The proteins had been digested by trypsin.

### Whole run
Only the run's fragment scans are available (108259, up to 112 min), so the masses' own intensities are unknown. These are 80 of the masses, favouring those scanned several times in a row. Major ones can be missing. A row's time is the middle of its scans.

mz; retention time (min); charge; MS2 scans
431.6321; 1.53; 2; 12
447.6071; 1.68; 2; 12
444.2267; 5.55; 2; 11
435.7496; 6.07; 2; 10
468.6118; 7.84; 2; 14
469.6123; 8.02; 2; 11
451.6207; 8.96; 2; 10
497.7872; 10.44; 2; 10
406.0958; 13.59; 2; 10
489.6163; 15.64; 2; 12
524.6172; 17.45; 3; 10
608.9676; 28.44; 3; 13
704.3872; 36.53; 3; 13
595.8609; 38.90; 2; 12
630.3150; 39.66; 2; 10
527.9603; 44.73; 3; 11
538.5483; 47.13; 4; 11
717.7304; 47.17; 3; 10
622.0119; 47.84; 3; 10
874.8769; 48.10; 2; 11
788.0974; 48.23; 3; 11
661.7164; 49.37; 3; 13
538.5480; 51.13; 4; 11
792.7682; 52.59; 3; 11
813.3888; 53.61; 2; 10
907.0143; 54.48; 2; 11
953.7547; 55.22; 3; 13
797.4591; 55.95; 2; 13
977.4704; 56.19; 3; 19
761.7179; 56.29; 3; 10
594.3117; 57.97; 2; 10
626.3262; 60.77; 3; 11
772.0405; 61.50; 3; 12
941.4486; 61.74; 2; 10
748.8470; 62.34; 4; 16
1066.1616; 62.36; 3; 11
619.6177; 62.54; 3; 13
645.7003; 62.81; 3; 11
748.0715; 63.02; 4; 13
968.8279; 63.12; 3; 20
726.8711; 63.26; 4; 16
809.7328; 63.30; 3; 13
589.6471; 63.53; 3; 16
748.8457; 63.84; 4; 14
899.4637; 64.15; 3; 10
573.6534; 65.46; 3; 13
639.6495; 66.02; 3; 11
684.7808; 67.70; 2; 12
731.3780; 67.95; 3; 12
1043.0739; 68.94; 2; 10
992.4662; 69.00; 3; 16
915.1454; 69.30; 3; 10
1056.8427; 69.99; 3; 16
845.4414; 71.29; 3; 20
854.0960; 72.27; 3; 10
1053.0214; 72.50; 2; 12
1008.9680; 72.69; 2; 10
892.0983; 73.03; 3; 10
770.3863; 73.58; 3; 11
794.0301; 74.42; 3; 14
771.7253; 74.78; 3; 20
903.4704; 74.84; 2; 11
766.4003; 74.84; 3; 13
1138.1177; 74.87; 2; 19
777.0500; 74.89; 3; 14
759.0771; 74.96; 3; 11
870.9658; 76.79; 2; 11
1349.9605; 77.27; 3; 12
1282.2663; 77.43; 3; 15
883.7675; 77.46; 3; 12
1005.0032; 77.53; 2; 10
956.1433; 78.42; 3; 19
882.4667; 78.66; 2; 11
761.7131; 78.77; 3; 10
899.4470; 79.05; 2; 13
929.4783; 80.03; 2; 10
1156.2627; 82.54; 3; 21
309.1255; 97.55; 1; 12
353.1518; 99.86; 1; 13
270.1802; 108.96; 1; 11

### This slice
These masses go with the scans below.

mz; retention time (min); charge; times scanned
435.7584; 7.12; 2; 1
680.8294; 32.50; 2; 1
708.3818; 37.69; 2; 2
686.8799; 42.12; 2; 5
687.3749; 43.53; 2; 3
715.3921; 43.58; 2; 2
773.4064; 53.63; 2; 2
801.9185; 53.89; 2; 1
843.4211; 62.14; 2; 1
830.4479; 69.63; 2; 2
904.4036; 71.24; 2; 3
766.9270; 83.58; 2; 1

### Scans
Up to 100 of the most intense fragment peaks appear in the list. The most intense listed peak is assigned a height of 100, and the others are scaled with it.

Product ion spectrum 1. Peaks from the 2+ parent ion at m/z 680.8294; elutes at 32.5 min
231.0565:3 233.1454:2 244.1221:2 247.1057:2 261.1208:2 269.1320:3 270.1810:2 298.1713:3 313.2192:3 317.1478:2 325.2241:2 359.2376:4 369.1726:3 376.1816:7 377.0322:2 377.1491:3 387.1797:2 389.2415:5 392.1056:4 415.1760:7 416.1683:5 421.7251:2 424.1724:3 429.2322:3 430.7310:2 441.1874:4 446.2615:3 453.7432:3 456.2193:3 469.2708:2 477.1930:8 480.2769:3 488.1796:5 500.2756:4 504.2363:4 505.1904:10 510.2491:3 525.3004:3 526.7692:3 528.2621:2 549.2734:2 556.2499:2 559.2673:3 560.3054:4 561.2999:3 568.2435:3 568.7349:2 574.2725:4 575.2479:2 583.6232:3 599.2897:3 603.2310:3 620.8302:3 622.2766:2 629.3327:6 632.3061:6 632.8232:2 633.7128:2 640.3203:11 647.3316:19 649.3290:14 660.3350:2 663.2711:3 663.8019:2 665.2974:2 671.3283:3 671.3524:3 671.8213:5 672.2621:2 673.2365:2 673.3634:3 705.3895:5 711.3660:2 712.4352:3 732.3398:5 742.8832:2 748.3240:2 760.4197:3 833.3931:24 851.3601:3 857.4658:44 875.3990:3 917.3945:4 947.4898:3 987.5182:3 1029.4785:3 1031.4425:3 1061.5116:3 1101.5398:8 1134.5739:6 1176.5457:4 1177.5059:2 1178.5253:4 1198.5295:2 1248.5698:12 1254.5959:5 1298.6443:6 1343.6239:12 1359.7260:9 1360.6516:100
Putative IDs:
#1 IADDITDEEAIR - 75%
Labelled peaks:
- y3, 359.2376
- b4, 415.1760
- b5-H2O, 510.2491
- b5, 528.2621
- prec-H2O++, 671.8213
- y6, 732.3398
- y7, 833.3931
- y9, 1061.5116
- y10, 1176.5457
- prec, 1360.6516

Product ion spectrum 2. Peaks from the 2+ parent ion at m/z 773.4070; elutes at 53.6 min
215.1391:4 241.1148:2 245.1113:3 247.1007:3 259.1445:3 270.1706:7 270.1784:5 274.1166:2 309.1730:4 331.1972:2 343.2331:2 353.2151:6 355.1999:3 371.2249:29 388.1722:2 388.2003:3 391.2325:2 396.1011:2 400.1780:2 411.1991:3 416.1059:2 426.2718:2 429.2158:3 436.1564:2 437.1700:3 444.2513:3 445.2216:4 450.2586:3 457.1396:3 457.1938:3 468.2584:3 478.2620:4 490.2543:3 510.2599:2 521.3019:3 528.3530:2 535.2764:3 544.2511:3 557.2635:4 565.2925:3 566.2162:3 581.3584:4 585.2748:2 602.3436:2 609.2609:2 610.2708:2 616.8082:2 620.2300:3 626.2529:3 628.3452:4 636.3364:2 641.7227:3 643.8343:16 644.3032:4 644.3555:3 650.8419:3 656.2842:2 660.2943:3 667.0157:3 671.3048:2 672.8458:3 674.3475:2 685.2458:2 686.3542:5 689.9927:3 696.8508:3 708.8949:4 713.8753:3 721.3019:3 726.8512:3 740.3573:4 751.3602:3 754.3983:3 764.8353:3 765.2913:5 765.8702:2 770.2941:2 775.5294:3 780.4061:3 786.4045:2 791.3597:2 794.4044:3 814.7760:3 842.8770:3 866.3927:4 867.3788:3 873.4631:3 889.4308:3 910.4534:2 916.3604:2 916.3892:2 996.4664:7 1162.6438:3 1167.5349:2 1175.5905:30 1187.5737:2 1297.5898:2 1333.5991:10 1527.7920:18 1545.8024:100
Putative IDs:
#1 EKLPIVDDDFNLK - 99%
Labelled peaks:
- b2-NH3, 241.1148
- a3, 343.2331
- b3-H2O, 353.2151
- b3, 371.2249
- y4, 521.3019
- b5, 581.3584
- y5, 636.3364
- y12++, 708.8949
- y6, 751.3602
- y7, 866.3927
- y10, 1175.5905
- prec, 1545.8024

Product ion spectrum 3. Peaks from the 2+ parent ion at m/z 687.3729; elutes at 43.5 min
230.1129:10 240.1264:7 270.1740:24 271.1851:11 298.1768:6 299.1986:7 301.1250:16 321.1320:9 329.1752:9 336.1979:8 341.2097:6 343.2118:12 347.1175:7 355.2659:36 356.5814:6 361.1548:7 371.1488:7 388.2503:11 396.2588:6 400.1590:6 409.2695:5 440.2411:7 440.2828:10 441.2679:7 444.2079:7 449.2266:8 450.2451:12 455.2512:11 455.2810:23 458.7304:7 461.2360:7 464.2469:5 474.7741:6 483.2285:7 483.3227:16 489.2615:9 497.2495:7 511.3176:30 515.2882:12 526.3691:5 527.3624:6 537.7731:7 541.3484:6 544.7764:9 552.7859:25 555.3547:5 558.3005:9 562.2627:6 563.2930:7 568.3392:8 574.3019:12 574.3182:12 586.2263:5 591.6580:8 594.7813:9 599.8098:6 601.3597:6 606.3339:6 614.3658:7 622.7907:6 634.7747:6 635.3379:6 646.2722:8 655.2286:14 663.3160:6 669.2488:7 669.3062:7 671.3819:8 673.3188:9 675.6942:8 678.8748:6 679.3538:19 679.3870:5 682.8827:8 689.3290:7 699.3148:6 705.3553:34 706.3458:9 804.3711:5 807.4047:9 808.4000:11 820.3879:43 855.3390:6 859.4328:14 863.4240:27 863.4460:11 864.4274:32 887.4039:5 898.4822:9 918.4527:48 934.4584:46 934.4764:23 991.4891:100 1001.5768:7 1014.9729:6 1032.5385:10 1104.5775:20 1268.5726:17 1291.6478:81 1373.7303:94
Putative IDs:
#1 VGIIGAGTMGQ(deam)GIAK - 95%
Labelled peaks:
- int. AGT, 230.1129
- int. AGTM, 361.1548
- y4, 388.2503
- b5, 440.2828
- y10-H2O++, 458.7304
- a6, 483.3227
- b6, 511.3176
- y12++, 552.7859
- b7, 568.3392
- y6, 574.3182
- prec-NH3++, 678.8748
- y7, 705.3553
- y9, 863.4240
- y10, 934.4584
- y11, 991.4891
- y12, 1104.5775
- prec, 1373.7303

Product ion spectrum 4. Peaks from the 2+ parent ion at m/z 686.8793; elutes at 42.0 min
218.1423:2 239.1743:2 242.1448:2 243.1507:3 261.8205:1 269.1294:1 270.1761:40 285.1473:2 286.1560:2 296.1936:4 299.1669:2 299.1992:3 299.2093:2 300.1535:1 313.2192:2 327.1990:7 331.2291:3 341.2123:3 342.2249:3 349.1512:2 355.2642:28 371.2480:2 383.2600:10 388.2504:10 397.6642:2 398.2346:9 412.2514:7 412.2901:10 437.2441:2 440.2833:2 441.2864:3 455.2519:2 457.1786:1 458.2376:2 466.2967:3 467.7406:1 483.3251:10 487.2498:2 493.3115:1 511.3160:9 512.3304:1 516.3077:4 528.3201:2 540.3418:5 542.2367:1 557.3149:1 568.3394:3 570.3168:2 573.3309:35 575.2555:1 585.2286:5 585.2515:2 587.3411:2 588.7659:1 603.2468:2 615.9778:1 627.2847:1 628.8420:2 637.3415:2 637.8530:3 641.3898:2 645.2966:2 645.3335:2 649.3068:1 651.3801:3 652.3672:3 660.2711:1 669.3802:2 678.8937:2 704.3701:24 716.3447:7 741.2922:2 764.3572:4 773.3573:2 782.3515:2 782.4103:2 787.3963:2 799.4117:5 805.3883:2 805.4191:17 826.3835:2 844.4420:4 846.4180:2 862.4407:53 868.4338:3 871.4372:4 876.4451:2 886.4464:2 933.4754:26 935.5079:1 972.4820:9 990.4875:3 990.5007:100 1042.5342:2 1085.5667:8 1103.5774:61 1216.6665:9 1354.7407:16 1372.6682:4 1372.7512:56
Against scan 3, the neutral mass is about 0.99 Da lighter. Shared peaks include scan 3's b5, b6, b7 and y4. Moved by the same mass: scan 3's y6 to 573.3309, y7 to 704.3701, y9 to 862.4407, y10 to 933.4754, y11 to 990.5007.
Putative IDs:
#1 VGIIGAGTMGQGIAK - 99%
Labelled peaks:
- b3, 270.1761
- int. QGI, 299.1669
- y3-H2O, 313.2192
- y3, 331.2291
- int. GIIG, 341.2123
- a4, 355.2642
- b4, 383.2600
- y4, 388.2504
- a5, 412.2901
- b5, 440.2833
- y10-H2O++, 458.2376
- a6, 483.3251
- y11-NH3++, 487.2498
- b6-H2O, 493.3115
- b6, 511.3160
- y5, 516.3077
- a7, 540.3418
- b7, 568.3394
- y6, 573.3309
- y14-NH3++, 628.8420
- y14++, 637.3415
- a8, 641.3898
- b8-H2O, 651.3801
- b8, 669.3802
- y7, 704.3701
- b9-H2O, 782.4103
- y8-H2O, 787.3963
- y8, 805.4191
- y9-H2O, 844.4420
- y9, 862.4407
- y10, 933.4754
- y11-H2O, 972.4820
- y11, 990.5007
- b12, 1042.5342
- y12-H2O, 1085.5667
- y12, 1103.5774
- y13, 1216.6665
- prec, 1372.7512

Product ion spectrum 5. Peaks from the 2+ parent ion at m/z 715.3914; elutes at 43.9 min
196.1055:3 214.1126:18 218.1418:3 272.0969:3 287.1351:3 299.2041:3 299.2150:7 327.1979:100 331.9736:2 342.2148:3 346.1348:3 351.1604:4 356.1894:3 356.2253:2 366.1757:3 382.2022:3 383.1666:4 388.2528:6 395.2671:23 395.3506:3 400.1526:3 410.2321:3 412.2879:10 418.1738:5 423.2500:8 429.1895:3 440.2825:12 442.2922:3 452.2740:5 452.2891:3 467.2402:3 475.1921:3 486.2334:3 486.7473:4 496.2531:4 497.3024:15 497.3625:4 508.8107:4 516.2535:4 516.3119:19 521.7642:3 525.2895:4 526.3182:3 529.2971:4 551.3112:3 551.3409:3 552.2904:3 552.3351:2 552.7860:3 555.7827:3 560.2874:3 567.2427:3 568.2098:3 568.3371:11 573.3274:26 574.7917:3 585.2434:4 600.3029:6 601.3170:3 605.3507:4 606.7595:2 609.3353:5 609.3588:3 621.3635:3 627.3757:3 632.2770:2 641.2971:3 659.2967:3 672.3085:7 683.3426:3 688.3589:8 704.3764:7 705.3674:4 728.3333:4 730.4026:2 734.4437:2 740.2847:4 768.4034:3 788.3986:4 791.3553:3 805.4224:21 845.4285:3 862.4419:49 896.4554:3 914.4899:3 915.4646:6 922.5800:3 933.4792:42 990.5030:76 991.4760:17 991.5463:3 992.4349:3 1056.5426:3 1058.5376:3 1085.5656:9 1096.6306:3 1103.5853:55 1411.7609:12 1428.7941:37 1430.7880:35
Compared with scan 4, this peptide measures about 57.02 Da heavier. The peaks in common include scan 4's y5, y6, y7, y8, y9, y10, y11 and y12. Shifted by that mass: scan 4's b3 to 327.1979, b4 to 440.2825, b5 to 497.3024, b6 to 568.3371.
Putative IDs:
#1 (cam)-VGIIGAGTMGQGIAK - 75%
Labelled peaks:
- b2-H2O, 196.1055
- int. GAGT, 287.1351
- a3, 299.2041
- b3, 327.1979
- int. GQGI, 356.1894
- y4, 388.2528
- a4, 412.2879
- int. TMGQ, 418.1738
- b4, 440.2825
- y10++, 467.2402
- y11-H2O++, 486.7473
- b5, 497.3024
- y5, 516.3119
- y12++, 552.2904
- b6, 568.3371
- y6, 573.3274
- y7, 704.3764
- y8-NH3, 788.3986
- y8, 805.4224
- y9-NH3, 845.4285
- y9, 862.4419
- b10-H2O, 896.4554
- b10, 914.4899
- y10-H2O, 915.4646
- y10, 933.4792
- y11, 990.5030
- y12-H2O, 1085.5656
- y12, 1103.5853

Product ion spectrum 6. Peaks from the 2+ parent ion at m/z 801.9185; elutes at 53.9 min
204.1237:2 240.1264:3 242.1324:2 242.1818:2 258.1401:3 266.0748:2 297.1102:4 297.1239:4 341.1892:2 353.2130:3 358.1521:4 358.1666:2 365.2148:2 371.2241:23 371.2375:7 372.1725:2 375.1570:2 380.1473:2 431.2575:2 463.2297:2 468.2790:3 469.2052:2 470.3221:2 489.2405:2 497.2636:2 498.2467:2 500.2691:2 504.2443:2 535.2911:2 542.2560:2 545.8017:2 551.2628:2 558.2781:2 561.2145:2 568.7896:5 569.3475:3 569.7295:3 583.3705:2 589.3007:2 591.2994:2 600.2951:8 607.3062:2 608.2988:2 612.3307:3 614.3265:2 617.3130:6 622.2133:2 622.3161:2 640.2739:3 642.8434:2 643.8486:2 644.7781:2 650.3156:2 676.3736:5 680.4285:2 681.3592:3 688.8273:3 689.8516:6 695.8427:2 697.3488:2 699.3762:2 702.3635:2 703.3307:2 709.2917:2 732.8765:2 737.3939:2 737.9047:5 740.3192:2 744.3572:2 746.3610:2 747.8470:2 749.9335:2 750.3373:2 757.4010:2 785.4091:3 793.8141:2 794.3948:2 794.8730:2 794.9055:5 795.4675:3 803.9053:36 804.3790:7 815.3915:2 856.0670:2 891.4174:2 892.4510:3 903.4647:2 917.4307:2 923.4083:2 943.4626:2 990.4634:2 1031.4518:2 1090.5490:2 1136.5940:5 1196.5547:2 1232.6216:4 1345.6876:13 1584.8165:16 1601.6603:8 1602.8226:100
Putative IDs: none found

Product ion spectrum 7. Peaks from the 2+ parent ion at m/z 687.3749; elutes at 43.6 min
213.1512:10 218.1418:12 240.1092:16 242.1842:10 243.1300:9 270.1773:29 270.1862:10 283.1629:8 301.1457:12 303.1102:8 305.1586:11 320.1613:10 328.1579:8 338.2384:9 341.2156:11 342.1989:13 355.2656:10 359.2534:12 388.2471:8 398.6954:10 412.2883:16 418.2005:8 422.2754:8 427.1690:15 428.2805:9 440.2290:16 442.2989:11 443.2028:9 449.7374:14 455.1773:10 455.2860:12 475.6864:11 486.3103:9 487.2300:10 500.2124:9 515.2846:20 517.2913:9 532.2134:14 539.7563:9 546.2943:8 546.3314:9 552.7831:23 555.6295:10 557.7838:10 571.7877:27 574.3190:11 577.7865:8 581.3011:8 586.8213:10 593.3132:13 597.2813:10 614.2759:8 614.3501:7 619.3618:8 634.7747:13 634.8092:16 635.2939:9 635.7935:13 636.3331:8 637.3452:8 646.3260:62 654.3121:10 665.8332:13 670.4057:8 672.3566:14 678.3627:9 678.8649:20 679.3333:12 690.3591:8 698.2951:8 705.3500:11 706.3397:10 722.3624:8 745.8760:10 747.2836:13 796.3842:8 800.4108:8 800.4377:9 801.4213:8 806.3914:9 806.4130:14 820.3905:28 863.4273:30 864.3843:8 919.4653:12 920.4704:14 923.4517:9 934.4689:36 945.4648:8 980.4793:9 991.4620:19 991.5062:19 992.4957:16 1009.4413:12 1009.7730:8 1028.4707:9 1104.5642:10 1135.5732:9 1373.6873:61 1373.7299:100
Same precursor as scan 3 and at about the same time. Recurring here: scan 3's y6, y7, y9, y10, y11, y12 and y12++.
Putative IDs:
#1 VGIIGAGTMGQ(deam)GIAK - 95%
Labelled peaks:
- a3, 242.1842
- b3, 270.1773
- b5-H2O, 422.2754
- y5, 517.2913
- y12++, 552.7831
- y6, 574.3190
- prec-H2O++, 678.3627
- prec-NH3++, 678.8649
- y7, 705.3500
- b9, 800.4377
- y8, 806.4130
- y9, 863.4273
- y10, 934.4689
- y11, 991.5062
- y12, 1104.5642

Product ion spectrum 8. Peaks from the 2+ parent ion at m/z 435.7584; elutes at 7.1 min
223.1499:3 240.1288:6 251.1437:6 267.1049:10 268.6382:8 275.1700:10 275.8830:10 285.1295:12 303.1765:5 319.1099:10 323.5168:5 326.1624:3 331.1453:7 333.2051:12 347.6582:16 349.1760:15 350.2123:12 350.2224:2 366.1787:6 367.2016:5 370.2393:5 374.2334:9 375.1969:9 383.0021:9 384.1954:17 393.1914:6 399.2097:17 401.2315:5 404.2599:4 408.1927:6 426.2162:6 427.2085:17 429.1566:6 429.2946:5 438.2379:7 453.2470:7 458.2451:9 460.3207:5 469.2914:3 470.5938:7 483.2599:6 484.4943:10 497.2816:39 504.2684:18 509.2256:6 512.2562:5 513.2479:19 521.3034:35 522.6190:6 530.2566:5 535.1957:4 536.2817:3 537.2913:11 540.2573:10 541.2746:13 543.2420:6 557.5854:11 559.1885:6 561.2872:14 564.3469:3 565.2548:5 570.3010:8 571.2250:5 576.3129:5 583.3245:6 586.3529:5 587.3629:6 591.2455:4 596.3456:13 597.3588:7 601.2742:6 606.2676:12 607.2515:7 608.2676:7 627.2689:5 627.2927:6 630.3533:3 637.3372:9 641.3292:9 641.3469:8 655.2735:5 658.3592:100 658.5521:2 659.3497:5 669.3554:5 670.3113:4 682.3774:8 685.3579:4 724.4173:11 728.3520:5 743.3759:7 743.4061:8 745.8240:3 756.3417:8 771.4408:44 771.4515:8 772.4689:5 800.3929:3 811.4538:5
Putative IDs:
#1 VIHFVQK - 99%
Labelled peaks:
- y2, 275.1700
- b3, 350.2224
- y3, 374.2334
- int. FVQ, 375.1969
- a4, 469.2914
- b4, 497.2816
- y4-NH3, 504.2684
- int. HFVQ, 512.2562
- y4, 521.3034
- b5, 596.3456
- y5-NH3, 641.3469
- y5, 658.3592
- b6, 724.4173
- y6, 771.4515

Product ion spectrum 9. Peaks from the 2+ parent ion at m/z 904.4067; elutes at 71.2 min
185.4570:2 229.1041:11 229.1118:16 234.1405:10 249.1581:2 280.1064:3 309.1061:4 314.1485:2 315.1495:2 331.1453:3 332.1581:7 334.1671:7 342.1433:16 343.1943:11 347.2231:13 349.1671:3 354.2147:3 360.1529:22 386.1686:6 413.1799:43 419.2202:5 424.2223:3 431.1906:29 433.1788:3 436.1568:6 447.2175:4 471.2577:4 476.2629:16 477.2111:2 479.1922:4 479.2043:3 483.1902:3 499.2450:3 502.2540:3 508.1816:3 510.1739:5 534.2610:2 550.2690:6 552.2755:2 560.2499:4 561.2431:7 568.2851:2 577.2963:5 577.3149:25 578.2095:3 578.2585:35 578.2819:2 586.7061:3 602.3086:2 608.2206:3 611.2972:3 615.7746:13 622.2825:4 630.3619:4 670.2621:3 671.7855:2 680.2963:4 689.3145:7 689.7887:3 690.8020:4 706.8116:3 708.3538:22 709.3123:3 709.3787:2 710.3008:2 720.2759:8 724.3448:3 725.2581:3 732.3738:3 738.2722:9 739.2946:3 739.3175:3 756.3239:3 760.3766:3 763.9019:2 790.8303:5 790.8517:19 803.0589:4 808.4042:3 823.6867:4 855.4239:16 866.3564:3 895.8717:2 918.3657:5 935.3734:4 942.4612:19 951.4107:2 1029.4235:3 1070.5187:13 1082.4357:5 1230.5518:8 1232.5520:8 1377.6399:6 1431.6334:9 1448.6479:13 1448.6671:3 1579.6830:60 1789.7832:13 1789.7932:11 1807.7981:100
Putative IDs:
#1 EVMAFC(cam)QSFMTELSK - 99%
Labelled peaks:
- y2, 234.1405
- a3, 332.1581
- b3-H2O, 342.1433
- y3, 347.2231
- b3, 360.1529
- b4-H2O, 413.1799
- y7-H2O++, 419.2202
- b4, 431.1906
- y4, 476.2629
- a5, 550.2690
- b5-H2O, 560.2499
- y5, 577.3149
- b5, 578.2585
- y10++, 615.7746
- y11-H2O++, 680.2963
- y11++, 689.3145
- y6, 708.3538
- b6-H2O, 720.2759
- y7, 855.4239
- b7, 866.3564
- prec-NH3++, 895.8717
- b8-H2O, 935.3734
- y8, 942.4612
- y9, 1070.5187
- b9-H2O, 1082.4357
- y10, 1230.5518
- y11, 1377.6399
- y12-NH3, 1431.6334
- y12, 1448.6479
- y13, 1579.6830
- prec, 1807.7981

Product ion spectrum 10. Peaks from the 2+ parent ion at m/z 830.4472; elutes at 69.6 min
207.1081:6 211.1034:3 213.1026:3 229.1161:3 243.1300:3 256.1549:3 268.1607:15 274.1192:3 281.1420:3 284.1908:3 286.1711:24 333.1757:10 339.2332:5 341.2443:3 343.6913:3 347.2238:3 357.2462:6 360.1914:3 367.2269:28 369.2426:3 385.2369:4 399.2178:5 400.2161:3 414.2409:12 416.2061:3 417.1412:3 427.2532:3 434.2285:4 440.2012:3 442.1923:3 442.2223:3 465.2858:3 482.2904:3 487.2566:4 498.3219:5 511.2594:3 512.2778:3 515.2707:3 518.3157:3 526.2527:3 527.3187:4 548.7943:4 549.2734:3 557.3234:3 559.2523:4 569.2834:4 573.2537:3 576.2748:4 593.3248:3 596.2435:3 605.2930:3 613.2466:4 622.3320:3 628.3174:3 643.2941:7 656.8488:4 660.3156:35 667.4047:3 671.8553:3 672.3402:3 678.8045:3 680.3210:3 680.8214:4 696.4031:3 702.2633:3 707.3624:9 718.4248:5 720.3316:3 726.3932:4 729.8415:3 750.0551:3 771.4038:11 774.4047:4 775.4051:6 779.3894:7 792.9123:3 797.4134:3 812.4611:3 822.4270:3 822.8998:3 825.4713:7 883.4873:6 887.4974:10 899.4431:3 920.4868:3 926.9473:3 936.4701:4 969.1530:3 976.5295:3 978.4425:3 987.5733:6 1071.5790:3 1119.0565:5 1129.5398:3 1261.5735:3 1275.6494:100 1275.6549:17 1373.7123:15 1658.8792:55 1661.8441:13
Putative IDs:
#1 ALTVPELTQQVFDAK - 65%
Labelled peaks:
- b3-H2O, 268.1607
- b3, 286.1711
- y3, 333.1757
- a4, 357.2462
- b4-H2O, 367.2269
- b4, 385.2369
- b5, 482.2904
- b6-H2O, 593.3248
- y6, 707.3624
- b8, 825.4713
- y8, 936.4701
- y11, 1275.6549

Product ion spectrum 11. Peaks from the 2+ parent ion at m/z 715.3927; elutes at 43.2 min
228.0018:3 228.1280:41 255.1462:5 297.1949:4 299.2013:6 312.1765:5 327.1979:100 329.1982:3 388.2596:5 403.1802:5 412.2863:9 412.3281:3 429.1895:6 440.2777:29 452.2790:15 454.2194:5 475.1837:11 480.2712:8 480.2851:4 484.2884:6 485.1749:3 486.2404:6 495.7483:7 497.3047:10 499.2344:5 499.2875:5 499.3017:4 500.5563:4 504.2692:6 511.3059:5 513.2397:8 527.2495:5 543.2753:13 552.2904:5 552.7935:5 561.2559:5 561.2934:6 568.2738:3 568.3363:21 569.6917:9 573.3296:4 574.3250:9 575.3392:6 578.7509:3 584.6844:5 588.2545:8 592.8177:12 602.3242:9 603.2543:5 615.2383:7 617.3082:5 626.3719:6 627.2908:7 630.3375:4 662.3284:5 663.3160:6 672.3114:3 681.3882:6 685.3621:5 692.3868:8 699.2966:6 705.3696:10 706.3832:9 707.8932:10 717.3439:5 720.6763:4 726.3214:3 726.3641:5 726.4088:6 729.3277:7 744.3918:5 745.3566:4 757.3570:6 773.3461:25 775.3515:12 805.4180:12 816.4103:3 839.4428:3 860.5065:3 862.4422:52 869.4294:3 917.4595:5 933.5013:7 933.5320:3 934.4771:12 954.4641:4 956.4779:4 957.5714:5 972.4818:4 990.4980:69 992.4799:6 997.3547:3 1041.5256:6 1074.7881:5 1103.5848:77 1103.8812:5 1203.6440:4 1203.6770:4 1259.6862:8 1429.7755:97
Compared with scan 4, this peptide measures about 57.03 Da heavier. The peaks in common include scan 4's y4, y6, y8, y9, y11 and y12. Shifted by that mass: that scan's b3 to 327.1979, b4 to 440.2777, b5 to 497.3047, b6 to 568.3363, b8 to 726.4088.
Putative IDs:
#1 (cam)-VGIIGAGTMGQGIAK - 75%
Labelled peaks:
- a3, 299.2013
- b3, 327.1979
- y4, 388.2596
- a4, 412.2863
- b4, 440.2777
- y11++, 495.7483
- b5, 497.3047
- y5-NH3, 499.2875
- y12++, 552.2904
- y12++ iso1, 552.7935
- b6, 568.3363
- y6, 573.3296
- prec-H2O++, 706.3832
- b8, 726.4088
- y8, 805.4180
- b9-H2O, 839.4428
- y9, 862.4422
- y11-H2O, 972.4818
- y11, 990.4980
- y12, 1103.5848
- prec, 1429.7755

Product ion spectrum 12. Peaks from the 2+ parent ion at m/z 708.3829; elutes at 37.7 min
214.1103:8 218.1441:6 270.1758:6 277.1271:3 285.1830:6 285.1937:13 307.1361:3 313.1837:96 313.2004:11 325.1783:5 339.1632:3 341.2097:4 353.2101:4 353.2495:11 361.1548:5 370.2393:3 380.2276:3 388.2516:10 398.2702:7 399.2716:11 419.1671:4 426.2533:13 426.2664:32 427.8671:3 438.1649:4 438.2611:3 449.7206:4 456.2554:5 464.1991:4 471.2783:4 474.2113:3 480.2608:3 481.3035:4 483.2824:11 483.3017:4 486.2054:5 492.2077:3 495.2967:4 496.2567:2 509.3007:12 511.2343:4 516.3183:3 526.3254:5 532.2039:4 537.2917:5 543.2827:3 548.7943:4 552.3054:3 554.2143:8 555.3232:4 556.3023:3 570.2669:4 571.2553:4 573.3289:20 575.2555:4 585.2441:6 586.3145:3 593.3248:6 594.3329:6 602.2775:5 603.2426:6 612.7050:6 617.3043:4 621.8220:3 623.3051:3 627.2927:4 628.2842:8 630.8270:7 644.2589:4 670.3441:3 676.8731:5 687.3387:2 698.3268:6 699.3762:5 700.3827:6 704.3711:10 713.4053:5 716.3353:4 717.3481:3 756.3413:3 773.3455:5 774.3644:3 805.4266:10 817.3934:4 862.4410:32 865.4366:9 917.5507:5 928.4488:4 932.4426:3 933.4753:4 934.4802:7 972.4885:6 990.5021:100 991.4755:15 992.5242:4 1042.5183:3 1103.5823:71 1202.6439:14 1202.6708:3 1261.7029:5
Relative to scan 4, this peptide measures about 43.01 Da heavier. Shared peaks include scan 4's y5, y6, y7, y8, y9, y10, y11 and y12. Shifted by that mass: scan 4's b3 to 313.1837, b4 to 426.2664, b5 to 483.3017.
Putative IDs:
#1 (carb)-VGIIGAGTMGQGIAK - 90%
Labelled peaks:
- a3, 285.1937
- b3, 313.1837
- int. AGTM, 361.1548
- y4, 388.2516
- b4, 426.2664
- b5, 483.3017
- y5, 516.3183
- y12-H2O++, 543.2827
- y12++, 552.3054
- y6-NH3, 556.3023
- y6, 573.3289
- y7-NH3, 687.3387
- prec-H2O++, 699.3762
- y7, 704.3711
- y8, 805.4266
- y9, 862.4410
- y10, 933.4753
- y11-H2O, 972.4885
- y11, 990.5021
- y12, 1103.5823

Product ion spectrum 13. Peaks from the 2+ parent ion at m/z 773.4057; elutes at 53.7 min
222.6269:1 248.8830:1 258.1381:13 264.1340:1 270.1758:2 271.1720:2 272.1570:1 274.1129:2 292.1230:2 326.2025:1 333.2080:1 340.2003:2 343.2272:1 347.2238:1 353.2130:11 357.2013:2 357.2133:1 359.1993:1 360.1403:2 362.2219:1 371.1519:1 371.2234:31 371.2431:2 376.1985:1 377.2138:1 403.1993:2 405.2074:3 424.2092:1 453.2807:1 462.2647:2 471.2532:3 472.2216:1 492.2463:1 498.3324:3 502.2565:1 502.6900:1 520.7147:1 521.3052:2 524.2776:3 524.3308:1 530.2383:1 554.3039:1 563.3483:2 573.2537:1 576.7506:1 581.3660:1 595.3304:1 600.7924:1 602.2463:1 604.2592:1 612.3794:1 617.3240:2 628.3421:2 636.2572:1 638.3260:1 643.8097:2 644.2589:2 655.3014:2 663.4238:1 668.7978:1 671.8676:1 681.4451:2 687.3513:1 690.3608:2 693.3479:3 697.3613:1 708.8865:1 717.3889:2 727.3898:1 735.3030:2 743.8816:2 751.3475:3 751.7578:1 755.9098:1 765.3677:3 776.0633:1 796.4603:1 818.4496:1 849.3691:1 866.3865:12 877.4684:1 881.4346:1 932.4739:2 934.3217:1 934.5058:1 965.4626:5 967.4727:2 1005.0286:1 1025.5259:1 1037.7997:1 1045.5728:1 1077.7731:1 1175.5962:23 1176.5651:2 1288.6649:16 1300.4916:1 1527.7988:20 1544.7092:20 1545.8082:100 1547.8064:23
The same precursor as scan 2 and at about the same time. Recurring here: that scan's b3, b5, y4, y6, y7, y10 and y12++.
Putative IDs:
#1 EKLPIVDDDFNLK - 99%
Labelled peaks:
- a3, 343.2272
- b3-H2O, 353.2130
- y3-NH3, 357.2133
- b3, 371.2234
- y4, 521.3052
- b5-H2O, 563.3483
- b5, 581.3660
- b11++, 643.8097
- y12++, 708.8865
- y6, 751.3475
- y7-NH3, 849.3691
- y7, 866.3865
- y8, 965.4626
- b9, 1025.5259
- y10, 1175.5962
- y11, 1288.6649
- prec, 1545.8082

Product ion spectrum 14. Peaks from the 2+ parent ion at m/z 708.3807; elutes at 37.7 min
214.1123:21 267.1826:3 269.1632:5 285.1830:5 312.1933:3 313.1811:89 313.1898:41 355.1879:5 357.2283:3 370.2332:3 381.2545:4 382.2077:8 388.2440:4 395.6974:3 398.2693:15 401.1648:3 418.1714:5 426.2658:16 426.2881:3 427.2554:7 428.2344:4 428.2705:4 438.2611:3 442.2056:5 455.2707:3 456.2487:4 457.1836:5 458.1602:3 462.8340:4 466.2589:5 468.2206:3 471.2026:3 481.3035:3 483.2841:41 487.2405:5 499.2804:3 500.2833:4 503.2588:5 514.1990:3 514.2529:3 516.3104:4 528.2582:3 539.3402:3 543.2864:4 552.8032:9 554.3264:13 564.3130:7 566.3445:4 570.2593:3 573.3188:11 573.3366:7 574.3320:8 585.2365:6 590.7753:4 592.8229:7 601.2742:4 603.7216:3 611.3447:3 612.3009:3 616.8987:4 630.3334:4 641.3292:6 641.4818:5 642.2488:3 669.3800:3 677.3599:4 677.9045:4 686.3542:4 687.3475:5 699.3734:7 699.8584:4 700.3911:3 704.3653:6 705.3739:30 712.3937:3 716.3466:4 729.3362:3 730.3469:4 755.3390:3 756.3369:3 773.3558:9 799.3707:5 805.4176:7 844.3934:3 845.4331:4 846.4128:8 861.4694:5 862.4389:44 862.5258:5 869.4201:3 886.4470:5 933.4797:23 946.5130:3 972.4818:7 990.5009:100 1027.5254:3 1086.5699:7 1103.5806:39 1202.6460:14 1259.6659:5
The same neutral mass and time as scan 12, whose y5, y6, y7, y8, y9, y10, y11 and y12 are here too. So it is probably the same peptide, though this scan can't settle it alone.
Putative IDs: unknown

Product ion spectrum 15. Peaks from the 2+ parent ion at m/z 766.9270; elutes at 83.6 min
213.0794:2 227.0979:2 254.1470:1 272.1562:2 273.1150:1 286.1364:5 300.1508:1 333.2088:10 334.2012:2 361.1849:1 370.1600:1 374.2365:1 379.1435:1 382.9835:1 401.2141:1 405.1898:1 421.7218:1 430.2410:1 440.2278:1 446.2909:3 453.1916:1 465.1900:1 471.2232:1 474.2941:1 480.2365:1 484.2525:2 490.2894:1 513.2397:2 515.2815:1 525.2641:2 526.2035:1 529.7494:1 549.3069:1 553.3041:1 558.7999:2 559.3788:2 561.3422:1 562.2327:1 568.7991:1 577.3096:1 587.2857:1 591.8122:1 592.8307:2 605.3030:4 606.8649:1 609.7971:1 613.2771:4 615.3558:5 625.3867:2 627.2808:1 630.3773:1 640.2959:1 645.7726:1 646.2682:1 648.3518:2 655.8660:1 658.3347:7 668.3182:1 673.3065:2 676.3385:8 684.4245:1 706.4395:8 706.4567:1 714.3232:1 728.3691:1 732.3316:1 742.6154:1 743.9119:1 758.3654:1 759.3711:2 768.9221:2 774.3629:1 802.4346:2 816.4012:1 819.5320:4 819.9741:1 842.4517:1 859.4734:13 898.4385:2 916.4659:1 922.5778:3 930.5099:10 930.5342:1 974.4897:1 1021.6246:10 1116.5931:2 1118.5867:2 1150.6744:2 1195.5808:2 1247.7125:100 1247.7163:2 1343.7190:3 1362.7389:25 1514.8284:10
Putative IDs:
#1 GLDPETTLFIIVSK - 99%
Labelled peaks:
- b3, 286.1364
- y3, 333.2088
- y4, 446.2909
- y5, 559.3788
- b6, 613.2771
- y11-H2O++, 615.3558
- y6, 706.4567
- b7, 714.3232
- y7, 819.5320
- b9, 974.4897
- y9, 1021.6246
- y10, 1150.6744
- y11, 1247.7163
- y12, 1362.7389
Likely co-fragmented peptide: GLTFWAPNVNIFR [z=2] - b3 272.1562, y4 549.3069, b5 605.3030, b6 676.3385, y7 859.4734, y8 930.5099, y9 1116.5931

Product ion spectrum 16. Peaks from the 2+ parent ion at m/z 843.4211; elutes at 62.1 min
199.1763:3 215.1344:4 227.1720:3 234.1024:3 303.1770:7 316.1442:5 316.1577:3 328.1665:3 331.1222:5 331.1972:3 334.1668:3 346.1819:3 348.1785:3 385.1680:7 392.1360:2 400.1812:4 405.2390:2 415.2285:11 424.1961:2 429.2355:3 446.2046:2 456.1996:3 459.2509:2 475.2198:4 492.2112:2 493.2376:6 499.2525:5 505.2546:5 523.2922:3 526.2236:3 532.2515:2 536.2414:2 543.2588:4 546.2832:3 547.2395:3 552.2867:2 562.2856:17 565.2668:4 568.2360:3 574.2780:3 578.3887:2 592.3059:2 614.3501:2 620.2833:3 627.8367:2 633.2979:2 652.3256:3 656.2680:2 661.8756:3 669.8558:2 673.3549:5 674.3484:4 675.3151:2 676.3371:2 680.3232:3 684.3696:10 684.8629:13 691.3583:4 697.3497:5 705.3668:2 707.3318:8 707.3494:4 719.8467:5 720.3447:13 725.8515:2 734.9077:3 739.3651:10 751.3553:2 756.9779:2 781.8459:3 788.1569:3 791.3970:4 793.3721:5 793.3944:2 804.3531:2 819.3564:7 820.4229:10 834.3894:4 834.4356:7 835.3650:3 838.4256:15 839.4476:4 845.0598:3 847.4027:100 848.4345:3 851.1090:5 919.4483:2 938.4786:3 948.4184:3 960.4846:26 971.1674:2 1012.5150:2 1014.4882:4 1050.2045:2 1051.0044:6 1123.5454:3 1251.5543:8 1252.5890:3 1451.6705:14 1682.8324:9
Putative IDs:
#1 VFSVEYLPGQFDQR selected as M+1 - 99%
Labelled peaks:
- y2, 303.1770
- b3-H2O, 316.1577
- b4-H2O, 415.2285
- b5, 562.2856
- y4, 565.2668
- y5-H2O, 675.3151
- y11++, 676.3371
- b6-H2O, 707.3318
- y12++, 719.8467
- y12++ iso1, 720.3447
- y13++, 793.3944
- b7-H2O, 820.4229
- prec-NH3++, 834.3894
- b7, 838.4256
- y7, 847.4027
- y8, 960.4846
- y9, 1123.5454
- y10, 1252.5890

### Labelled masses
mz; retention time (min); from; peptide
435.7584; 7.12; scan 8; VIHFVQK
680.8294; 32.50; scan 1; IADDITDEEAIR (uncertain)
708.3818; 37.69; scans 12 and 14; (carb)-VGIIGAGTMGQGIAK
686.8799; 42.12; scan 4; VGIIGAGTMGQGIAK
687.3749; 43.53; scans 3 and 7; VGIIGAGTMGQ(deam)GIAK
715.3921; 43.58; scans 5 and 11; (cam)-VGIIGAGTMGQGIAK (uncertain)
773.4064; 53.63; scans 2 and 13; EKLPIVDDDFNLK
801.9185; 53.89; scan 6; unassigned
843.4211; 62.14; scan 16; VFSVEYLPGQFDQR selected as M+1
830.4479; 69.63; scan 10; ALTVPELTQQVFDAK (uncertain)
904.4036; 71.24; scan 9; EVMAFC(cam)QSFMTELSK
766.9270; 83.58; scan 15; GLDPETTLFIIVSK